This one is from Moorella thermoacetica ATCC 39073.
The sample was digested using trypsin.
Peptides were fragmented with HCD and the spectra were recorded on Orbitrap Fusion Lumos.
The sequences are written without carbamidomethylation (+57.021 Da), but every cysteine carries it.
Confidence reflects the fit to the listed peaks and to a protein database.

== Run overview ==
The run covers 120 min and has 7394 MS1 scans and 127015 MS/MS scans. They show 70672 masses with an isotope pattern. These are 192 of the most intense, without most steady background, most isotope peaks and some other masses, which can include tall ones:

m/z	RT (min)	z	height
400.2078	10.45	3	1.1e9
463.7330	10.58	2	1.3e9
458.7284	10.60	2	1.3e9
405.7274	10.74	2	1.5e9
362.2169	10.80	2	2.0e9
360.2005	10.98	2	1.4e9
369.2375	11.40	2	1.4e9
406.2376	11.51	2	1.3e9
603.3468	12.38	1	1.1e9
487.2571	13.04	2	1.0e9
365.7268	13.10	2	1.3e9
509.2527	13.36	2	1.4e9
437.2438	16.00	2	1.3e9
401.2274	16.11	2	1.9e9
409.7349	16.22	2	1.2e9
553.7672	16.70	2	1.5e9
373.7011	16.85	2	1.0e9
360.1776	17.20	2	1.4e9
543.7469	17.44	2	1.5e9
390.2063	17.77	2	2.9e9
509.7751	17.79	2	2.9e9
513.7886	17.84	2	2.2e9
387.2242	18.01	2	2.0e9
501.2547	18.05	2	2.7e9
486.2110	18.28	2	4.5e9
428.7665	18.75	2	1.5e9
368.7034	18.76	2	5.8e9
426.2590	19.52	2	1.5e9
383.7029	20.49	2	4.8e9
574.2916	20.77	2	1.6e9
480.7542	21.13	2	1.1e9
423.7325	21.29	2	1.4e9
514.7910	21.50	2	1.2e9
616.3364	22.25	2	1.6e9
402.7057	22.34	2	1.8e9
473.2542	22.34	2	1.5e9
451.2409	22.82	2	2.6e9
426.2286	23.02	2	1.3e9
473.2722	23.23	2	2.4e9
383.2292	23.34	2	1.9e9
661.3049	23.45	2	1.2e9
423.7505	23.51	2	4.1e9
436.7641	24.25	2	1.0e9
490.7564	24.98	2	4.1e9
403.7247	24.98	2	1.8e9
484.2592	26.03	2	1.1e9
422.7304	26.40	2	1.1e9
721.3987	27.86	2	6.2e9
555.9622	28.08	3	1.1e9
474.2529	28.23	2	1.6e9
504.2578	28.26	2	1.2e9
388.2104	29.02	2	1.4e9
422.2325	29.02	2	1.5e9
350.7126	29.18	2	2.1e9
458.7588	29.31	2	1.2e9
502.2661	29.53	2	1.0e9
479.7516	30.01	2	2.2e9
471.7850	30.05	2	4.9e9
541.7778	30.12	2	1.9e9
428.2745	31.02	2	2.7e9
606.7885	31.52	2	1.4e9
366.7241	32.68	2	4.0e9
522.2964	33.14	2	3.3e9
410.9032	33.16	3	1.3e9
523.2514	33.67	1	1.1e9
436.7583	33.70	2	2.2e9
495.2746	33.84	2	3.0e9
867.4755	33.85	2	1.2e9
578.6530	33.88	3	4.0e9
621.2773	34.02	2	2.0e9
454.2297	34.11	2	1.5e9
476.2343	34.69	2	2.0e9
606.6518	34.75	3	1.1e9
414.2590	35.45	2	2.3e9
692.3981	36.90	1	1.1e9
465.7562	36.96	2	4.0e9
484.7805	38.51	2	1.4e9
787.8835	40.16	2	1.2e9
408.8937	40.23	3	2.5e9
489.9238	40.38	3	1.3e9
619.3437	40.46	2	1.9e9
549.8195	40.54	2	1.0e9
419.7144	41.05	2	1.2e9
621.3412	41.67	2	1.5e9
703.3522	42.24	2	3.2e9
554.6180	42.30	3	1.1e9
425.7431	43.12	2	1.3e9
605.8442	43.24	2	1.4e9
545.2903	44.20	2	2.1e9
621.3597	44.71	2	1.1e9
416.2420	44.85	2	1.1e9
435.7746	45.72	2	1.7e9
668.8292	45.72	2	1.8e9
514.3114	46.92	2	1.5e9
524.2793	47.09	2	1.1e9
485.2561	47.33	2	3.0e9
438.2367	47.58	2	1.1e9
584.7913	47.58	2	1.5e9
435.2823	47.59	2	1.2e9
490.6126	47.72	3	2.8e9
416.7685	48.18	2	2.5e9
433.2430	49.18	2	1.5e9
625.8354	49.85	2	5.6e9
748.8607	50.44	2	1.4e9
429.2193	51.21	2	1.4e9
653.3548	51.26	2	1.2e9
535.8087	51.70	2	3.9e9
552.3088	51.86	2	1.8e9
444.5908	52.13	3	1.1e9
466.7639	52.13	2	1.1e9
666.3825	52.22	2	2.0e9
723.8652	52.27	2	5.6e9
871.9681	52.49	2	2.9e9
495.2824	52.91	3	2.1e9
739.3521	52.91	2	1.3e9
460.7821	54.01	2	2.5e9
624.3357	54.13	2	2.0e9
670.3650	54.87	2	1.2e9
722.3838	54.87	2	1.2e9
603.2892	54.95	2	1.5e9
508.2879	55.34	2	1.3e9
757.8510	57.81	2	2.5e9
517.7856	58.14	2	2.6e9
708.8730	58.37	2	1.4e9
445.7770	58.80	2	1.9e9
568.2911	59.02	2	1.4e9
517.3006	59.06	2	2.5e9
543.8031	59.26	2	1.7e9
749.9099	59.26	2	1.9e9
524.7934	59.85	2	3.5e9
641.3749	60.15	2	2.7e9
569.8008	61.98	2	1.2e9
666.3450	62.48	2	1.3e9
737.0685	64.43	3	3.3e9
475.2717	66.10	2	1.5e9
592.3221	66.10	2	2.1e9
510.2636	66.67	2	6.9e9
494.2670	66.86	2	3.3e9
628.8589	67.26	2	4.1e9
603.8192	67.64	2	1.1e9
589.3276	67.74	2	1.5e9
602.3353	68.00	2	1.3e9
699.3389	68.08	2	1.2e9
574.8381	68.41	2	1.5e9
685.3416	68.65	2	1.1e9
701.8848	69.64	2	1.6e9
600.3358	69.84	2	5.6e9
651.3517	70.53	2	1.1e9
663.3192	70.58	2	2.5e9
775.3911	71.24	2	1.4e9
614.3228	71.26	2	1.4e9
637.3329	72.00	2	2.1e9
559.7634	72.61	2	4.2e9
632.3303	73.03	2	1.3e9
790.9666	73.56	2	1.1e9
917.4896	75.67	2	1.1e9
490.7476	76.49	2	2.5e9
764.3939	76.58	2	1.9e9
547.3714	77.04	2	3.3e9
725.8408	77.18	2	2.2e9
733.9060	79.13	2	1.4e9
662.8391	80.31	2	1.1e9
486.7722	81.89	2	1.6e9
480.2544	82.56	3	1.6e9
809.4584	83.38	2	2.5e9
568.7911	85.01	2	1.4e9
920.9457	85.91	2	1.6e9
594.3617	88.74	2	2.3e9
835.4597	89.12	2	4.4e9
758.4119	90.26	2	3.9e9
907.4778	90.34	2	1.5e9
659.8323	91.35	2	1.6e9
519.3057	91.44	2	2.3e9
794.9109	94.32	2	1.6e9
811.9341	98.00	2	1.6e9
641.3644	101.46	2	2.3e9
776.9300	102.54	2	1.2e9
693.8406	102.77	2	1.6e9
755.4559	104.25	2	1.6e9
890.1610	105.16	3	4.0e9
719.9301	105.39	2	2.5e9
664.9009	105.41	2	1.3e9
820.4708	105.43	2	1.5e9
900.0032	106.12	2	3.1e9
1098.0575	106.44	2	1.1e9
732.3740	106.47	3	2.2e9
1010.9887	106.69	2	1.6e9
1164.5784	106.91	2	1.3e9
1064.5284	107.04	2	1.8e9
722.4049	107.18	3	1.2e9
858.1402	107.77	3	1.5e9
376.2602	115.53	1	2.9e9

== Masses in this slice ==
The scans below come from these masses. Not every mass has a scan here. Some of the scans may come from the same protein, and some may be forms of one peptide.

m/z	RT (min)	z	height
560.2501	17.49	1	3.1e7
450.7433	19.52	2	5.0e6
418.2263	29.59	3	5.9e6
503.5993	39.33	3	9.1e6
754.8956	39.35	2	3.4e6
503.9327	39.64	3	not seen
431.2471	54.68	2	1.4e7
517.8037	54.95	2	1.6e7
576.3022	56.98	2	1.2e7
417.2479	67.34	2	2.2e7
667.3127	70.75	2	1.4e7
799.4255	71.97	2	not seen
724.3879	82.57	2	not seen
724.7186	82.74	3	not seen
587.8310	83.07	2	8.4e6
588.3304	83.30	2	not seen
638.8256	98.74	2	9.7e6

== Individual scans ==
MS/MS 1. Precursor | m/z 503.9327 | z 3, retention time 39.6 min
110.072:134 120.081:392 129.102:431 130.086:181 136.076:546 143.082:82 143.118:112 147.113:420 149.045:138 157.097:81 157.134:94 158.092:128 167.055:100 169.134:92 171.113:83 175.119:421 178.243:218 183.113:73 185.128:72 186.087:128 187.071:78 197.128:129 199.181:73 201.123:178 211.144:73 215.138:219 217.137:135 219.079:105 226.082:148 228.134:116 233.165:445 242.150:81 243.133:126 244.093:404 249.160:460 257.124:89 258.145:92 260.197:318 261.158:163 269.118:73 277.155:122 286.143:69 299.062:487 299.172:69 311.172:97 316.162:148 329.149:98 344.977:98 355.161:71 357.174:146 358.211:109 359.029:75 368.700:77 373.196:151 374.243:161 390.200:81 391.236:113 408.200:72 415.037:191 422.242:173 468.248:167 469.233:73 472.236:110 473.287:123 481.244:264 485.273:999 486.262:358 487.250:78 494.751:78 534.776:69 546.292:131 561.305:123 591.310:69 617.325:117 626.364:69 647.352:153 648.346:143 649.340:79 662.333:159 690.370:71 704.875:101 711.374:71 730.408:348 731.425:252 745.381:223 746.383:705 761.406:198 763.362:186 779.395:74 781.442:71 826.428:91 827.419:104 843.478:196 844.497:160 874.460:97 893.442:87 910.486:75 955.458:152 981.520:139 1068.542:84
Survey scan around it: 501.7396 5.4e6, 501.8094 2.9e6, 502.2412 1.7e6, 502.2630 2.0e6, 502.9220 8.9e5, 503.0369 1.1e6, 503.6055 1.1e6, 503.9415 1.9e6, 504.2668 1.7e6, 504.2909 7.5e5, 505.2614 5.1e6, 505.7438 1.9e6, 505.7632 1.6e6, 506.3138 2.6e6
Fragment assignments:
175.119: y1 +R
955.458: y8
1068.542: y9 +I
534.776: y9++
143.082: b2 +AA
257.124: b3 +N
158.092: y1-NH3
469.233: y8-H2O++
110.072: immonium H
Potential peptides:
1. AANALIENDATHLR via the M+1 peak - moderate, 80%
Source protein: CRISPR-associated protein, Csd1 family (Moth_0496, Q2RL63), if the peptide is right

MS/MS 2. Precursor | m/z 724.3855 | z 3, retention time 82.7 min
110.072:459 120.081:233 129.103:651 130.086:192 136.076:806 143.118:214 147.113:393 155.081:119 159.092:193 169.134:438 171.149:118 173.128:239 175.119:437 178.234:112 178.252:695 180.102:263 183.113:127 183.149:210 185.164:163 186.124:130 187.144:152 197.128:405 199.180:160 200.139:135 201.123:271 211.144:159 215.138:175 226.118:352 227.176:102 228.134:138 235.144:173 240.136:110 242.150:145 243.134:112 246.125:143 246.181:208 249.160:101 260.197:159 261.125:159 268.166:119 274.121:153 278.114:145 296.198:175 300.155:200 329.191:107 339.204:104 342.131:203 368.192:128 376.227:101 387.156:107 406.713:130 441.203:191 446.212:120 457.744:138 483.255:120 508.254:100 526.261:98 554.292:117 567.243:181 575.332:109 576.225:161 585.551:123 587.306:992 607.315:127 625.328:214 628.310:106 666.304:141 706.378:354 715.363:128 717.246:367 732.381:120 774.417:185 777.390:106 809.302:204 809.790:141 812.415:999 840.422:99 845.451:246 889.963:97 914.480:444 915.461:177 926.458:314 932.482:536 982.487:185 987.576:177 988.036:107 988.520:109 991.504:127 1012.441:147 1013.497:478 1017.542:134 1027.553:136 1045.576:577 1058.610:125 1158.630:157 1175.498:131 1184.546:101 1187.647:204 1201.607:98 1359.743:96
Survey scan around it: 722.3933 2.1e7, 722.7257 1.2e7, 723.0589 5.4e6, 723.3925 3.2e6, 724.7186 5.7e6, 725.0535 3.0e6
Fragment assignments:
147.113: y1 +K
246.181: y2 +V
587.306: y5 +PED
715.363: y6 +Q
812.415: y7 +P
406.713: y7++
926.458: y8 +N
1013.497: y9 +S
774.417: b7
845.451: b8 +A
932.482: b9 +S
1045.576: b10 +L
1359.743: b13 +LSN
129.103: y1-H2O
130.086: y1-NH3
914.480: b9-H2O
915.461: b9-NH3
457.744: b9-H2O++
1027.553: b10-H2O
342.131: internal-PED
567.243: internal-PQPED
120.081: immonium F
Potential peptides:
1. KPSNFSIASLLSNPQPEDVK - very high, 99%
Source protein: CRISPR-associated protein, Csd1 family (Moth_0496, Q2RL63)

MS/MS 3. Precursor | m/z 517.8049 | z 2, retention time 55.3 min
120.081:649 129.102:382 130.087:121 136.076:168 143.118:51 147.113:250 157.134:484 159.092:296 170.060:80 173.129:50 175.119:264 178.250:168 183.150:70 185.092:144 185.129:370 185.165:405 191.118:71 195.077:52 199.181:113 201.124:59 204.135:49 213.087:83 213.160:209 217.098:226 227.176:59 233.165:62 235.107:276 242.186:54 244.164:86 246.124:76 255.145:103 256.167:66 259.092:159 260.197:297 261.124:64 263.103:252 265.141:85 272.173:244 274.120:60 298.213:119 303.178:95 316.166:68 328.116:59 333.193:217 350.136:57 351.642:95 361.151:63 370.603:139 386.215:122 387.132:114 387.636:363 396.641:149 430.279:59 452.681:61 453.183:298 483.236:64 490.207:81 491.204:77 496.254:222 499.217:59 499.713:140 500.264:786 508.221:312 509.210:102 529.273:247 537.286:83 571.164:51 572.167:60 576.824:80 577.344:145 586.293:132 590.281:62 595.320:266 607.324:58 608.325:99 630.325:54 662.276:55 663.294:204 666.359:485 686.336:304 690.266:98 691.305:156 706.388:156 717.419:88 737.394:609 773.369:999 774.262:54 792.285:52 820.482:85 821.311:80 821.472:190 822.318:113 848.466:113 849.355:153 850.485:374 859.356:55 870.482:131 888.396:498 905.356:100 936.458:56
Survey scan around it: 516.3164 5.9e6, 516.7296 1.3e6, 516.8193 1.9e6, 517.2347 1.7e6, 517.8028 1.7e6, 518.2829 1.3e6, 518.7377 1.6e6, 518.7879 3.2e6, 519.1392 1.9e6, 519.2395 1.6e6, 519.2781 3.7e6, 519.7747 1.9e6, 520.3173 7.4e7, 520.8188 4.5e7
Fragment assignments:
175.119: y1 +R
333.193: y3 +TG
496.254: y4 +Y
595.320: y5 +V
666.359: y6 +A
737.394: y7 +A
850.485: y8 +L
185.129: b2 +AL
298.213: b3 +L
316.166: y3-NH3
157.134: a2
256.167: internal-LAA
136.076: immonium Y
Potential peptides:
1. ALLAAVYTGR - very high, 99%
Source protein: CRISPR-associated protein, Csd1 family (Moth_0496, Q2RL63)

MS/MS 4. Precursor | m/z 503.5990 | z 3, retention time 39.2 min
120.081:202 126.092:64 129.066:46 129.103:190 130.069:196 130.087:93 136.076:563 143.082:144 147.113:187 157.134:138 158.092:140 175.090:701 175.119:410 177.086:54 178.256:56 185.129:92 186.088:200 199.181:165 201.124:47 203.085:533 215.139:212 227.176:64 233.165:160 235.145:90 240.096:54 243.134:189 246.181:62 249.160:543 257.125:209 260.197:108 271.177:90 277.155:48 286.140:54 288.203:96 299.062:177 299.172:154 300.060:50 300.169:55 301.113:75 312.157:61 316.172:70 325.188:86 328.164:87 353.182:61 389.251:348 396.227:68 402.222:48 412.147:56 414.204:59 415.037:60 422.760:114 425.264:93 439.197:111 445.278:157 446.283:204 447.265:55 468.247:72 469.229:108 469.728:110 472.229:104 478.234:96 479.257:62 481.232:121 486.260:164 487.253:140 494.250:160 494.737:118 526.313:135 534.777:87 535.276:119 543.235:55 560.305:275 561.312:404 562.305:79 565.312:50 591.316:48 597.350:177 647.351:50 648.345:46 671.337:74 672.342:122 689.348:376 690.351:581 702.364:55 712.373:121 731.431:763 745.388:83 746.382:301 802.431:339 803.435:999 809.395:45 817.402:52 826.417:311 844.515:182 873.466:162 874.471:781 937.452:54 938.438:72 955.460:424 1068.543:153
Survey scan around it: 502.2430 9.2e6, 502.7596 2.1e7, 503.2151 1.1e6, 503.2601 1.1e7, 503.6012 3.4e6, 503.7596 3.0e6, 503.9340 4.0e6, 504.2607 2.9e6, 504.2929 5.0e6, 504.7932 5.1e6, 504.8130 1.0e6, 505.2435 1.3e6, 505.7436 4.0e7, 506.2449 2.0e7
Fragment assignments:
175.119: y1 +R
288.203: y2 +L
425.264: y3 +H
526.313: y4 +T
597.350: y5 +A
299.172: y5++
712.373: y6 +D
826.417: y7 +N
955.460: y8 +E
478.234: y8++
1068.543: y9 +I
534.777: y9++
591.316: y10++ +L
143.082: b2 +AA
257.125: b3 +N
328.164: b4 +A
158.092: y1-NH3
271.177: y2-NH3
809.395: y7-NH3
937.452: y8-H2O
938.438: y8-NH3
469.229: y8-H2O++
469.728: y8-NH3++
240.096: b3-NH3
300.169: a4
Potential peptides:
1. AANALIENDATHLR - very high, 99%
Source protein: CRISPR-associated protein, Csd1 family (Moth_0496, Q2RL63)

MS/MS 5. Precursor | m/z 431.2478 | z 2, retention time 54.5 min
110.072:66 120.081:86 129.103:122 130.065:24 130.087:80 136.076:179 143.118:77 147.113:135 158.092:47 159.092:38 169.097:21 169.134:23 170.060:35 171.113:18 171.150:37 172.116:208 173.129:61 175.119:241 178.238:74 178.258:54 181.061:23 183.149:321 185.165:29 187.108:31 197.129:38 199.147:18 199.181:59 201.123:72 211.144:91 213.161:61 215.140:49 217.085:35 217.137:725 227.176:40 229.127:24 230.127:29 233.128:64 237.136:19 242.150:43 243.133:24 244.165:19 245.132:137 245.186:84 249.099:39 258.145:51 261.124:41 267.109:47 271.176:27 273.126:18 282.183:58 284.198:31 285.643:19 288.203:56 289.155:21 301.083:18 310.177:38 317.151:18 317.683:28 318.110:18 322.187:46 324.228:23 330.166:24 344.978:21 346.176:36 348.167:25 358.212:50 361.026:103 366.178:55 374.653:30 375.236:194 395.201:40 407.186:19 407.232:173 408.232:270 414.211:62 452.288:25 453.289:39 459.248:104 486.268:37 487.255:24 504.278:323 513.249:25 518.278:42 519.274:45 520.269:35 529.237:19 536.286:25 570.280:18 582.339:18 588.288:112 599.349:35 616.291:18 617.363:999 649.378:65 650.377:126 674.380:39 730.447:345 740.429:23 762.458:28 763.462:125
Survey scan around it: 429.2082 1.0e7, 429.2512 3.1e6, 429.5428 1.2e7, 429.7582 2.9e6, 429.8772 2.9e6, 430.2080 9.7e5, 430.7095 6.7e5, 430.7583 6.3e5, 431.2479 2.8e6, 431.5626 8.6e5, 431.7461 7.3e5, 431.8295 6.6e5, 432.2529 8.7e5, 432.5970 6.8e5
Fragment assignments:
175.119: y1 +R
288.203: y2 +L
375.236: y3 +S
504.278: y4 +E
617.363: y5 +L
730.447: y6 +L
245.132: b2 +ML
487.255: b4 +LE
158.092: y1-NH3
271.176: y2-NH3
486.268: y4-H2O
599.349: y5-H2O
217.137: a2
173.129: internal-SL-CO
199.181: internal-LL-CO
201.123: internal-SL
215.140: internal-LE-CO
227.176: internal-LL
243.133: internal-LE
330.166: internal-LES
Potential peptides:
1. MLLESLR - high, 95%
Source protein: CRISPR-associated protein, Csd1 family (Moth_0496, Q2RL63)

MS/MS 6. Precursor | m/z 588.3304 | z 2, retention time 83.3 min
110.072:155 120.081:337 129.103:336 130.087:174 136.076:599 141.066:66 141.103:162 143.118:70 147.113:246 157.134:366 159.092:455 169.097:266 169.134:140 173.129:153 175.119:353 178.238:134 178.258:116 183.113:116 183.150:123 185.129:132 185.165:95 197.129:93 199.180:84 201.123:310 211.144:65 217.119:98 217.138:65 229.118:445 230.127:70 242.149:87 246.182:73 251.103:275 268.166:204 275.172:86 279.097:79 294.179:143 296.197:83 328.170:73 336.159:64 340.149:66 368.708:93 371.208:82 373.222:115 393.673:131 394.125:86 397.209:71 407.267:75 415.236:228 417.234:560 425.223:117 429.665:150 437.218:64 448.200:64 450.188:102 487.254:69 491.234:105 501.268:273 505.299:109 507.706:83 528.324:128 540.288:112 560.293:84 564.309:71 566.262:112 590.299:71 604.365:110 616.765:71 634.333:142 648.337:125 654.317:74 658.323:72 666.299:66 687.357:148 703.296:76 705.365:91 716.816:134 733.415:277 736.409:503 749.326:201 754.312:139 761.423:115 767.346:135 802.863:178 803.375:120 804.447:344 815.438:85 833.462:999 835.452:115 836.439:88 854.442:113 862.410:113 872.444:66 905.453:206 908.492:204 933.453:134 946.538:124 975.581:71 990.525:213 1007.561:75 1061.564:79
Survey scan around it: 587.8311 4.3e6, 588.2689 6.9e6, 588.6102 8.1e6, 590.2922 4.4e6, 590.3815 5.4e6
Fragment assignments:
147.113: y1 +K
246.182: y2 +V
540.288: y4 +MY
736.409: y6 +PV
368.708: y6++
833.462: y7 +P
417.234: y7++
946.538: y8 +L
1061.564: y9 +D
229.118: b2 +LD
129.103: y1-H2O
130.087: y1-NH3
201.123: a2
328.170: internal-PVM
407.267: internal-LPPV
425.223: internal-PPVM
491.234: internal-PVMY
590.299: internal-PVMYV
687.357: internal-PPVMYV
136.076: immonium Y
Potential peptides:
1. LDLPPVMYVK via the M+1 peak - very high, 99%
Source protein: CRISPR-associated protein, Csd1 family (Moth_0496, Q2RL63)

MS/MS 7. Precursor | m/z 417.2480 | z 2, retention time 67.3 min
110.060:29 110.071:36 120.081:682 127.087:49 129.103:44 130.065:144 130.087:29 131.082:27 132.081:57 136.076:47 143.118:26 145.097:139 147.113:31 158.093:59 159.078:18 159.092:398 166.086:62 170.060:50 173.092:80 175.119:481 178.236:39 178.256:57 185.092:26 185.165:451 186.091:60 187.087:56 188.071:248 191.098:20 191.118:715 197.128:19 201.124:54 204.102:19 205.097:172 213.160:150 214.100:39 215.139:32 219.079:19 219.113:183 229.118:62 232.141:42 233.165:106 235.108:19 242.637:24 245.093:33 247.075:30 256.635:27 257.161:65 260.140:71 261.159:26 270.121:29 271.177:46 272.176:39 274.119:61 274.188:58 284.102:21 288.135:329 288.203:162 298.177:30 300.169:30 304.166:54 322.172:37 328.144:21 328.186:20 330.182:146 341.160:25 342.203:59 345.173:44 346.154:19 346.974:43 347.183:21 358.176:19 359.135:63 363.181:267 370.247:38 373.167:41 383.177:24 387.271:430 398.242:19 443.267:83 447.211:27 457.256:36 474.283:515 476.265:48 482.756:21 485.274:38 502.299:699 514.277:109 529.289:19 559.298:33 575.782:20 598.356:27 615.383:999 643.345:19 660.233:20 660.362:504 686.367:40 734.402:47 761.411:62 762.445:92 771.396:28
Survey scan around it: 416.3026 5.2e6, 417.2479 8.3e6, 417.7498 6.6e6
Fragment assignments:
175.119: y1 +R
274.188: y2 +V
387.271: y3 +L
502.299: y4 +D
615.383: y5 +I
762.445: y6 +F
219.113: b2 +AF
158.093: y1-NH3
257.161: y2-NH3
370.247: y3-NH3
485.274: y4-NH3
598.356: y5-NH3
191.118: a2
185.165: internal-LV-CO
201.124: internal-ID-CO
213.160: internal-LV
229.118: internal-ID
233.165: internal-FI-CO
261.159: internal-FI
328.186: internal-DLV
342.203: internal-IDL
120.081: immonium F
Potential peptides:
1. AFIDLVR - very high, 99%
Source protein: CRISPR-associated protein, Csd1 family (Moth_0496, Q2RL63)

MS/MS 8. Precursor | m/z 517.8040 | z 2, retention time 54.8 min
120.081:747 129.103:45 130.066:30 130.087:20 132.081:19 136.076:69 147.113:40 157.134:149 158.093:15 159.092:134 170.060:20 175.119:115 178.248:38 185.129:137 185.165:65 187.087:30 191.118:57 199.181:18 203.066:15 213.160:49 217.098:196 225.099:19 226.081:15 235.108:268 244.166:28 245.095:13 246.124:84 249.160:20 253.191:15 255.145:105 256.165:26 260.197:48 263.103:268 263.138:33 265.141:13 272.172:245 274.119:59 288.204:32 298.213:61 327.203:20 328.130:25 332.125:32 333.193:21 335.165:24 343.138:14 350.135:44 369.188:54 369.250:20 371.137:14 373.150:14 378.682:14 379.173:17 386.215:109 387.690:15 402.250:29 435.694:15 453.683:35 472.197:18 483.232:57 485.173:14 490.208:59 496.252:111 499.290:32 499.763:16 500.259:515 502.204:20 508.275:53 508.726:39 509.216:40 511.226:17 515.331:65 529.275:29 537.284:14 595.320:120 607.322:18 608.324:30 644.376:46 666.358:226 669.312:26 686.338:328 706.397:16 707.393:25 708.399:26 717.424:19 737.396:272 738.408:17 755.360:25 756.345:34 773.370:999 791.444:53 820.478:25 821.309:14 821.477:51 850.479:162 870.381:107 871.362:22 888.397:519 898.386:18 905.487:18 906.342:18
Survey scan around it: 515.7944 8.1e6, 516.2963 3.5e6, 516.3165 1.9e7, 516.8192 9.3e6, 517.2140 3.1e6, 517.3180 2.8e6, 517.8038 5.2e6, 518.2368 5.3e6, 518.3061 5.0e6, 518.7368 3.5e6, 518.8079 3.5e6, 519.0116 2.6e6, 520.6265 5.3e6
The same precursor as scan 3 and at about the same time. Recurring here: that scan's b3, y1, y3, y4, y5, y6, y7 and y8.
Fragment assignments:
175.119: y1 +R
333.193: y3 +TG
496.252: y4 +Y
595.320: y5 +V
666.358: y6 +A
737.396: y7 +A
850.479: y8 +L
185.129: b2 +AL
298.213: b3 +L
369.250: b4 +A
158.093: y1-NH3
157.134: a2
136.076: immonium Y
Potential peptides:
1. ALLAAVYTGR - very high, 99%
Source protein: CRISPR-associated protein, Csd1 family (Moth_0496, Q2RL63)

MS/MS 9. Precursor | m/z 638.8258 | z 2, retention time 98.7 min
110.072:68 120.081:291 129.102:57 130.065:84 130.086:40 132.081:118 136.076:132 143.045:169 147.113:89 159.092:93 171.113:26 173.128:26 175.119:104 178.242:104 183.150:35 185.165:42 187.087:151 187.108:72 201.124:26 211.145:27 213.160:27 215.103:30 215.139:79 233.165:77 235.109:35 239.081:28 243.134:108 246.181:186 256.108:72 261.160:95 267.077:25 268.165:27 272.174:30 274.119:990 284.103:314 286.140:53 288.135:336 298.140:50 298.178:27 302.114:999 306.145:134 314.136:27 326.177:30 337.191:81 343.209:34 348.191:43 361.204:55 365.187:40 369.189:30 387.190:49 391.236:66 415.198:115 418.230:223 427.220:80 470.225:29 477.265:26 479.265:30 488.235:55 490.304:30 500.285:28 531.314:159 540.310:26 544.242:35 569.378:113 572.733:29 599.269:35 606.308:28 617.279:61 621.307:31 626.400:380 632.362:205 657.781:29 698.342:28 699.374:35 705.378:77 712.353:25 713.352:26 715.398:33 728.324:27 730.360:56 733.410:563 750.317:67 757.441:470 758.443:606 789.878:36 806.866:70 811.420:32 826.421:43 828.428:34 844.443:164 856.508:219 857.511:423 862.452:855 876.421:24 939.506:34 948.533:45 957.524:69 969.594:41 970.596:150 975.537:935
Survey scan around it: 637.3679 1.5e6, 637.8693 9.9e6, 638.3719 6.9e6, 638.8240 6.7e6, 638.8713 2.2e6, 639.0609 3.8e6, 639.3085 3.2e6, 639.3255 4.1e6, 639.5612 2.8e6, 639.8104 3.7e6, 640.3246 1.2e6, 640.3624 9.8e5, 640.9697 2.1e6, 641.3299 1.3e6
Fragment assignments:
147.113: y1 +K
246.181: y2 +V
361.204: y3 +D
418.230: y4 +G
531.314: y5 +L
632.362: y6 +T
733.410: y7 +T
862.452: y8 +E
975.537: y9 +L
302.114: b2 +DW
415.198: b3 +L
544.242: b4 +E
129.102: y1-H2O
130.086: y1-NH3
715.398: y7-H2O
844.443: y8-H2O
957.524: y9-H2O
479.265: y9-H2O++
284.103: b2-H2O
728.324: b6-H2O
274.119: a2
171.113: internal-LG
187.108: internal-DV-CO
215.103: internal-DV
215.139: internal-TL
243.134: internal-LE
286.140: internal-LGD
387.190: internal-TLGD
159.092: immonium W
Potential peptides:
1. DWLETTLGDVK - very high, 99%
Source protein: CRISPR-associated protein, Csd1 family (Moth_0496, Q2RL63)
Another precursor seems to contribute: ASFLVMGPLLAR, 2+, precursor 637.87. Ions: y1 175.119, b3 306.145, y5 569.378, y6 626.400, y7 757.441, y8 856.508, y9 969.594

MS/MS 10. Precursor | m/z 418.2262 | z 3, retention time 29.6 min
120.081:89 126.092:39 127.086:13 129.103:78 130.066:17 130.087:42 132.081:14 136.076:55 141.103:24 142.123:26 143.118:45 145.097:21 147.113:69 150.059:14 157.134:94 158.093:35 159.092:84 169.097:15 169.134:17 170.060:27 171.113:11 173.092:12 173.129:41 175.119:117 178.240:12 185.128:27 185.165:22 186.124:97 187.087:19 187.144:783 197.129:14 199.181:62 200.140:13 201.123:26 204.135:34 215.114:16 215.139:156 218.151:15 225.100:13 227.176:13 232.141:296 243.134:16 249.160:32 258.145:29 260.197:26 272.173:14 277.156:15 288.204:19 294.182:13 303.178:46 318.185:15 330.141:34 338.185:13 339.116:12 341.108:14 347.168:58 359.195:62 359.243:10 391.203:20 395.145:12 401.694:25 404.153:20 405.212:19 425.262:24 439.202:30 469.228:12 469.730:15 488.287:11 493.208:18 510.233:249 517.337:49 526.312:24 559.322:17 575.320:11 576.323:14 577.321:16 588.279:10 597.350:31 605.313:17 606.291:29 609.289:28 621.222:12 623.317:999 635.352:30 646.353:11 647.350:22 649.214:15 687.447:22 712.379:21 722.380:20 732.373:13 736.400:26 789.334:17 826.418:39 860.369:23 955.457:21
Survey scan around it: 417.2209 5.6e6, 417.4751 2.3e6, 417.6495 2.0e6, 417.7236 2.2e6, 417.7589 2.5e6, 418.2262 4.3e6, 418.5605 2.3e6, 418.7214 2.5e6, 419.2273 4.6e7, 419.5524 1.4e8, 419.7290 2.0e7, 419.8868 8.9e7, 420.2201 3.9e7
Relative to scan 4, the neutral mass is about 256.12 Da lighter. Recurring here: scan 4's y1, y2, y3, y4, y5, y6, y7 and y8.
Fragment assignments:
175.119: y1 +R
288.204: y2 +L
425.262: y3 +H
526.312: y4 +T
597.350: y5 +A
712.379: y6 +D
826.418: y7 +N
955.457: y8 +E
185.128: b2 +AL
158.093: y1-NH3
469.228: y8-H2O++
157.134: a2
Potential peptides:
1. ALIENDATHLR - high, 90%
Source protein: CRISPR-associated protein, Csd1 family (Moth_0496, Q2RL63)

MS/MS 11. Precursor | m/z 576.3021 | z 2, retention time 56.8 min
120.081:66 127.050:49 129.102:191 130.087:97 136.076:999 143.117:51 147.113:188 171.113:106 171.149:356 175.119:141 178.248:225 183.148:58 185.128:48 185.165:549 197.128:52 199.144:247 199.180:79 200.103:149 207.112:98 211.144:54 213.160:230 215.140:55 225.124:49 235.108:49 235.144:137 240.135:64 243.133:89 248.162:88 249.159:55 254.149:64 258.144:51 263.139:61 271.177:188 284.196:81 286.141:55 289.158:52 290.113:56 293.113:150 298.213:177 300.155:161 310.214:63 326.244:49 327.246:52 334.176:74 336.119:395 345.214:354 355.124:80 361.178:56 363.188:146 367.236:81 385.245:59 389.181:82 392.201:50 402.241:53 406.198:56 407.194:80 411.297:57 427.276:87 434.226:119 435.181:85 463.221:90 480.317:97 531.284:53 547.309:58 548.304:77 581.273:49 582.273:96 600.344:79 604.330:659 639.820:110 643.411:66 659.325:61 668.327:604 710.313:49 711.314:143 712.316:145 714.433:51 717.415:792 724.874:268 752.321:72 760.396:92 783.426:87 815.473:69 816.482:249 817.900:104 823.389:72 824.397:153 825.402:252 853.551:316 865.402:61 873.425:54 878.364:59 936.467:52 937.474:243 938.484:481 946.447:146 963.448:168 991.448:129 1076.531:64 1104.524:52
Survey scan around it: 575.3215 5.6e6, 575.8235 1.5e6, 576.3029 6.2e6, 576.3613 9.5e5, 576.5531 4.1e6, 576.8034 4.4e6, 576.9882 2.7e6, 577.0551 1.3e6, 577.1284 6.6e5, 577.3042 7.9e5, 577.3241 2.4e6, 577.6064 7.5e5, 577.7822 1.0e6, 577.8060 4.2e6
Fragment assignments:
147.113: y1 +K
363.188: y3 +SE
434.226: y4 +A
547.309: y5 +L
604.330: y6 +G
717.415: y7 +L
816.482: y8 +V
336.119: b3 +GDY
129.102: y1-H2O
130.087: y1-NH3
258.144: y2-H2O
284.196: internal-LGL
136.076: immonium Y
Potential peptides:
1. GDYVLGLASEK - very high, 99%
Source protein: CRISPR-associated protein, Csd1 family (Moth_0496, Q2RL63)

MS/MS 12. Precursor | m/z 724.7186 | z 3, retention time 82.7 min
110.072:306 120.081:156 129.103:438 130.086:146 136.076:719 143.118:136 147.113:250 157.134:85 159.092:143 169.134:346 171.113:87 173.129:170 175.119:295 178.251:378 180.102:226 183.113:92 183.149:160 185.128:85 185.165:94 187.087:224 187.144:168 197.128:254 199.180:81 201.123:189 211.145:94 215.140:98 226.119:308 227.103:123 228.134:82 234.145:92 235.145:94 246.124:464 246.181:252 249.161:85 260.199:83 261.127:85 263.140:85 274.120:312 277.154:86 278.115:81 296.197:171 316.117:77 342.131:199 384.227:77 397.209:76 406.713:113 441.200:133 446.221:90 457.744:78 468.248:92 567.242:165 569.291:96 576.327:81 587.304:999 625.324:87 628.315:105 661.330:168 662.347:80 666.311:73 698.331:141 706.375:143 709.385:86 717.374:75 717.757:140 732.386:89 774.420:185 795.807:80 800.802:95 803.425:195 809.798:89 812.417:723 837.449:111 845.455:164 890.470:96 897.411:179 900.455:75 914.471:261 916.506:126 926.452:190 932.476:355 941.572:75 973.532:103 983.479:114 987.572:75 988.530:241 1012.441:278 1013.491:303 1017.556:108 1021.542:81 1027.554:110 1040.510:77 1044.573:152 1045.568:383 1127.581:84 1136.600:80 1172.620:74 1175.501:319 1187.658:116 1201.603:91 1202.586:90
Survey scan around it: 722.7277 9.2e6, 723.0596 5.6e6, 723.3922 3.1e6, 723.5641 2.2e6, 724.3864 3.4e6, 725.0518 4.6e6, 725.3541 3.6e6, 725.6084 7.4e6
Fragment assignments:
147.113: y1 +K
246.181: y2 +V
587.304: y5 +PED
812.417: y7 +PQ
406.713: y7++
926.452: y8 +N
1013.491: y9 +S
661.330: b6
774.420: b7 +I
845.455: b8 +A
932.476: b9 +S
1045.568: b10 +L
129.103: y1-H2O
130.086: y1-NH3
569.291: y5-H2O
698.331: y6-NH3
914.471: b9-H2O
457.744: b9-H2O++
1027.554: b10-H2O
342.131: internal-PED
441.200: internal-PEDV
567.242: internal-PQPED
666.311: internal-PQPEDV
120.081: immonium F
Potential peptides:
1. KPSNFSIASLLSNPQPEDVK via the M+1 peak - very high, 99%
Source protein: CRISPR-associated protein, Csd1 family (Moth_0496, Q2RL63)

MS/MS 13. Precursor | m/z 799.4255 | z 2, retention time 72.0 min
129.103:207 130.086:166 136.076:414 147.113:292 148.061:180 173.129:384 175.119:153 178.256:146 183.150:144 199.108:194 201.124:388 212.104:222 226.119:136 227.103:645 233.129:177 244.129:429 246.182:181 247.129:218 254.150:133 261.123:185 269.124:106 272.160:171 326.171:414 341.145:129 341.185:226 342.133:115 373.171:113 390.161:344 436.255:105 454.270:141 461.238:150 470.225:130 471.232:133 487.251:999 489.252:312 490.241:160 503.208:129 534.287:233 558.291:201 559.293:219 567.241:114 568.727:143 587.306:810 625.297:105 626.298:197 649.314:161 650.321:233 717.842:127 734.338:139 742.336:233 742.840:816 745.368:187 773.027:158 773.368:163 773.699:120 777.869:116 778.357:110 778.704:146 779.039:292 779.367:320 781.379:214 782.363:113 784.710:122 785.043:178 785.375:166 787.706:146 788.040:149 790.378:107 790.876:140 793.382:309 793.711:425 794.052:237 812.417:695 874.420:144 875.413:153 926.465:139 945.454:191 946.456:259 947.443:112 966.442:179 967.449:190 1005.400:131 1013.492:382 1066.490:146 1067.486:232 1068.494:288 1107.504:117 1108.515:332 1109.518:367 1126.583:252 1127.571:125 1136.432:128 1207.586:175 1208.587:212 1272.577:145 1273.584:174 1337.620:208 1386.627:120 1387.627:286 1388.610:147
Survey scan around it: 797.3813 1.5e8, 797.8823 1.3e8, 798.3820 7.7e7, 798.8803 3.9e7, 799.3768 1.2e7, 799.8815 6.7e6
Relative to scan 2, this peptide measures about 573.30 Da lighter. Recurring here: that scan's y1, y2, y5, y7, y8 and y9. Shifted by that mass: scan 2's b7 to 201.124 (b2 here), b8 to 272.160 (b3 here).
Fragment assignments:
147.113: y1 +K
246.182: y2 +V
587.306: y5 +PED
812.417: y7 +PQ
926.465: y8 +N
1013.492: y9 +S
1126.583: y10 +L
201.124: b2 +SI
272.160: b3 +A
129.103: y1-H2O
130.086: y1-NH3
254.150: b3-H2O
341.185: b4-H2O
454.270: b5-H2O
173.129: a2
Potential peptides:
1. SIASLLSNPQPEDVK - very high, 99%
Source protein: CRISPR-associated protein, Csd1 family (Moth_0496, Q2RL63)

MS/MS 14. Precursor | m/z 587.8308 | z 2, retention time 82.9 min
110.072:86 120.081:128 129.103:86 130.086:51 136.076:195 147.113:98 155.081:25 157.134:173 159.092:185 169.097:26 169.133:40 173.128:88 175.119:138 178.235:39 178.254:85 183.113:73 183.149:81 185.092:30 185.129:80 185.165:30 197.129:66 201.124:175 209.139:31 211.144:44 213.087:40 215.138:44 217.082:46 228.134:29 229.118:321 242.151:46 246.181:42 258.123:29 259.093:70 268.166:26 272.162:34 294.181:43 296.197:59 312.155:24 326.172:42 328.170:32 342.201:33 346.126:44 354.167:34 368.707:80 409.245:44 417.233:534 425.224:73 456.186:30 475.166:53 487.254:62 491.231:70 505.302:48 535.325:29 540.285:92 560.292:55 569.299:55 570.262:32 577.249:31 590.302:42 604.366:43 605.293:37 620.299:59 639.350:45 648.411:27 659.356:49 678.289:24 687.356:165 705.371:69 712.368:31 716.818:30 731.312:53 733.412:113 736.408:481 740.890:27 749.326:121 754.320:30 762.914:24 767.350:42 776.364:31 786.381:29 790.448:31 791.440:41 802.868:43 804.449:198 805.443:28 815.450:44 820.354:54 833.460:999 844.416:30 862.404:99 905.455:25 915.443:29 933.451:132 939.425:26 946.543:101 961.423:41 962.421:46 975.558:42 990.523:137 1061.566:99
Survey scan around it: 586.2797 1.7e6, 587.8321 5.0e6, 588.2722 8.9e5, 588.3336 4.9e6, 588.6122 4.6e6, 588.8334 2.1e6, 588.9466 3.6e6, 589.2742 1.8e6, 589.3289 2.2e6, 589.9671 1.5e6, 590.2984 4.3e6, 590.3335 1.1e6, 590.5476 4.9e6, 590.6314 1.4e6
Fragment assignments:
147.113: y1 +K
246.181: y2 +V
409.245: y3 +Y
540.285: y4 +M
639.350: y5 +V
736.408: y6 +P
368.707: y6++
833.460: y7 +P
417.233: y7++
946.543: y8 +L
1061.566: y9 +D
229.118: b2 +LD
342.201: b3 +L
129.103: y1-H2O
130.086: y1-NH3
201.124: a2
169.133: internal-PV-CO
183.149: internal-LP-CO
197.129: internal-PV
211.144: internal-LP
294.181: internal-PPV
326.172: internal-DLP
328.170: internal-PVM
425.224: internal-PPVM
491.231: internal-PVMY
590.302: internal-PVMYV
687.356: internal-PPVMYV
136.076: immonium Y
Potential peptides:
1. LDLPPVMYVK - very high, 99%
Source protein: CRISPR-associated protein, Csd1 family (Moth_0496, Q2RL63)
Another precursor seems to contribute: ALWAEVTSGLK, 2+, precursor 587.83. Ions: b2 185.129, y5 505.302, y6 604.366, y7 733.412, y8 804.449, y9 990.523

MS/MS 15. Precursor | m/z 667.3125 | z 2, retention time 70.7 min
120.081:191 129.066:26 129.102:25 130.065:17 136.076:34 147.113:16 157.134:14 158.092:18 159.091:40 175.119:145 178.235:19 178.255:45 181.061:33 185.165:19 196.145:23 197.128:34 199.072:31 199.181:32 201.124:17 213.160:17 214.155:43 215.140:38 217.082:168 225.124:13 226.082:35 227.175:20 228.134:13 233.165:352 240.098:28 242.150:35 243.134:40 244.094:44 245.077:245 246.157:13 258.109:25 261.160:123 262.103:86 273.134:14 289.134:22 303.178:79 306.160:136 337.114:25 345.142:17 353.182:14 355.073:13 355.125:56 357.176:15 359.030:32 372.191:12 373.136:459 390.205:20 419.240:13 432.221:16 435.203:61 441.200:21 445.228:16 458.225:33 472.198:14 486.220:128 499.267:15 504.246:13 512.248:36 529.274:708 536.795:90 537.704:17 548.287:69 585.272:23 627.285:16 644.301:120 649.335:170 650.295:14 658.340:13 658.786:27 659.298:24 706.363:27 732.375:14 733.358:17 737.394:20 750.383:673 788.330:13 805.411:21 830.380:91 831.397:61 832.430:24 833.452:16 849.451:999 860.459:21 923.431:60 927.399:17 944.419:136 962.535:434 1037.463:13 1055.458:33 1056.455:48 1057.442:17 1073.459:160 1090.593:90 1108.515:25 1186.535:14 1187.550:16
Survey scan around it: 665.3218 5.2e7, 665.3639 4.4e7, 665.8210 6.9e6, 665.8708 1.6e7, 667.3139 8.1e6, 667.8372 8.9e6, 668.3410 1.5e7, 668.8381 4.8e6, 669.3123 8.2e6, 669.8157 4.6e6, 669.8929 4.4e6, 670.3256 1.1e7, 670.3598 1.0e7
Fragment assignments:
175.119: y1 +R
246.157: y2 +A
303.178: y3 +G
432.221: y4 +E
529.274: y5 +P
644.301: y6 +D
830.380: y7 +W
944.419: y8 +N
1073.459: y9 +E
261.160: b2 +FL
390.205: b3 +E
504.246: b4 +N
158.092: y1-NH3
512.248: y5-NH3
927.399: y8-NH3
1055.458: y9-H2O
585.272: y10-NH3++
372.191: b3-H2O
788.330: b6-NH3
233.165: a2
240.098: internal-EGA-H2O
258.109: internal-EGA
357.176: internal-LEN
120.081: immonium F
159.091: immonium W
Potential peptides:
1. FLENWDPEGAR - very high, 99%
Source protein: CRISPR-associated protein, Csd1 family (Moth_0496, Q2RL63)
Another precursor seems to contribute: DEQIVTTLEMR, 2+, precursor 667.84. Ions: b2 245.077, y2 306.160, b3 373.136, y3 435.203, b4 486.220, y4 548.287, y5 649.335, y6 750.383, y7 849.451, y8 962.535, y9 1090.593

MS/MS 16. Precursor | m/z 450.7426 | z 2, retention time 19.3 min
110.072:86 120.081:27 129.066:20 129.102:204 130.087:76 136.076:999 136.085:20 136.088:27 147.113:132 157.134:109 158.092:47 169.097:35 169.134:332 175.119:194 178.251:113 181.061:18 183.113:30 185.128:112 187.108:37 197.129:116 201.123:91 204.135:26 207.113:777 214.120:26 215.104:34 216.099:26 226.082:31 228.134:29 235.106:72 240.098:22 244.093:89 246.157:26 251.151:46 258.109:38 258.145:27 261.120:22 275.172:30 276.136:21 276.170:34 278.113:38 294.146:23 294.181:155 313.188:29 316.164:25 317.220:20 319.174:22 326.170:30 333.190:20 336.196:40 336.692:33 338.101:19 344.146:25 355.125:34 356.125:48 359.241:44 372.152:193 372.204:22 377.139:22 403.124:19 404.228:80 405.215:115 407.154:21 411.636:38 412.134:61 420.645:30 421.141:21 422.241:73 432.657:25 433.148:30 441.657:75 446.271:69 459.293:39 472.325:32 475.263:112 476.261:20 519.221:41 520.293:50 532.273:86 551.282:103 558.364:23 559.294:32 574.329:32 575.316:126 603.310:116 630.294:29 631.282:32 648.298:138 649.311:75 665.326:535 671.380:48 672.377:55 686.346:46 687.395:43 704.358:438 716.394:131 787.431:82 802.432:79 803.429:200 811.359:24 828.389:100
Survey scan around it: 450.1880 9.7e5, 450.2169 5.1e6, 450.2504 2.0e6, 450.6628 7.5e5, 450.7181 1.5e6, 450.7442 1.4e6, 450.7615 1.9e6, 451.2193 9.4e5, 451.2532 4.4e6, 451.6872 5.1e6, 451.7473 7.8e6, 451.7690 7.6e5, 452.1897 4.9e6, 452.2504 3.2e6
Fragment assignments:
175.119: y1 +R
333.190: y3 +TG
446.271: y4 +I
575.316: y5 +E
704.358: y6 +E
803.429: y7 +V
197.129: b2 +PV
326.170: b3 +E
158.092: y1-NH3
316.164: y3-NH3
686.346: y6-H2O
169.134: a2
Potential peptides:
1. PVEEITGR - high, 90%
Another precursor seems to contribute: AYNEQFK, 2+, precursor 450.22. Ions: y1 147.113, b2 235.106, y2 294.181, y3 422.241, y4 551.282, y5 665.326, y6 828.389

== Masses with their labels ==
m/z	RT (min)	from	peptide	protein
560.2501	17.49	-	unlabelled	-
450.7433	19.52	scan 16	PVEEITGR	-
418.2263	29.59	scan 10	ALIENDATHLR	CRISPR-associated protein, Csd1 family (Q2RL63)
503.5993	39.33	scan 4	AANALIENDATHLR	CRISPR-associated protein, Csd1 family (Q2RL63)
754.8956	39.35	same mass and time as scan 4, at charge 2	AANALIENDATHLR	CRISPR-associated protein, Csd1 family (Q2RL63)
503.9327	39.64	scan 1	AANALIENDATHLR via the M+1 peak (uncertain)	CRISPR-associated protein, Csd1 family (Q2RL63), if the peptide is right
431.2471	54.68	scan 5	MLLESLR	CRISPR-associated protein, Csd1 family (Q2RL63)
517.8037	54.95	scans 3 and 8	ALLAAVYTGR	CRISPR-associated protein, Csd1 family (Q2RL63)
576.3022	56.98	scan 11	GDYVLGLASEK	CRISPR-associated protein, Csd1 family (Q2RL63)
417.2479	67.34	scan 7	AFIDLVR	CRISPR-associated protein, Csd1 family (Q2RL63)
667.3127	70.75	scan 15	FLENWDPEGAR	CRISPR-associated protein, Csd1 family (Q2RL63)
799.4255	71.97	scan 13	SIASLLSNPQPEDVK	CRISPR-associated protein, Csd1 family (Q2RL63)
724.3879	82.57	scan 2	KPSNFSIASLLSNPQPEDVK	CRISPR-associated protein, Csd1 family (Q2RL63)
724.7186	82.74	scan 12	KPSNFSIASLLSNPQPEDVK via the M+1 peak	CRISPR-associated protein, Csd1 family (Q2RL63)
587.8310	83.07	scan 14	LDLPPVMYVK	CRISPR-associated protein, Csd1 family (Q2RL63)
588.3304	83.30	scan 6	LDLPPVMYVK via the M+1 peak	CRISPR-associated protein, Csd1 family (Q2RL63)
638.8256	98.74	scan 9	DWLETTLGDVK	CRISPR-associated protein, Csd1 family (Q2RL63)

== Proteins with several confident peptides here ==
- Scans 2, 3, 4, 5, 6, 7, 8, 9, 10, 11, 12, 13, 14 and 15: 11 peptides of CRISPR-associated protein, Csd1 family (Moth_0496, Q2RL63). These scans cover residues 1-7, 13-22, 77-87, 99-105, 122-132, 238-251, 263-292 and 318-328 of its 560 residues. Scan 1 may belong here too.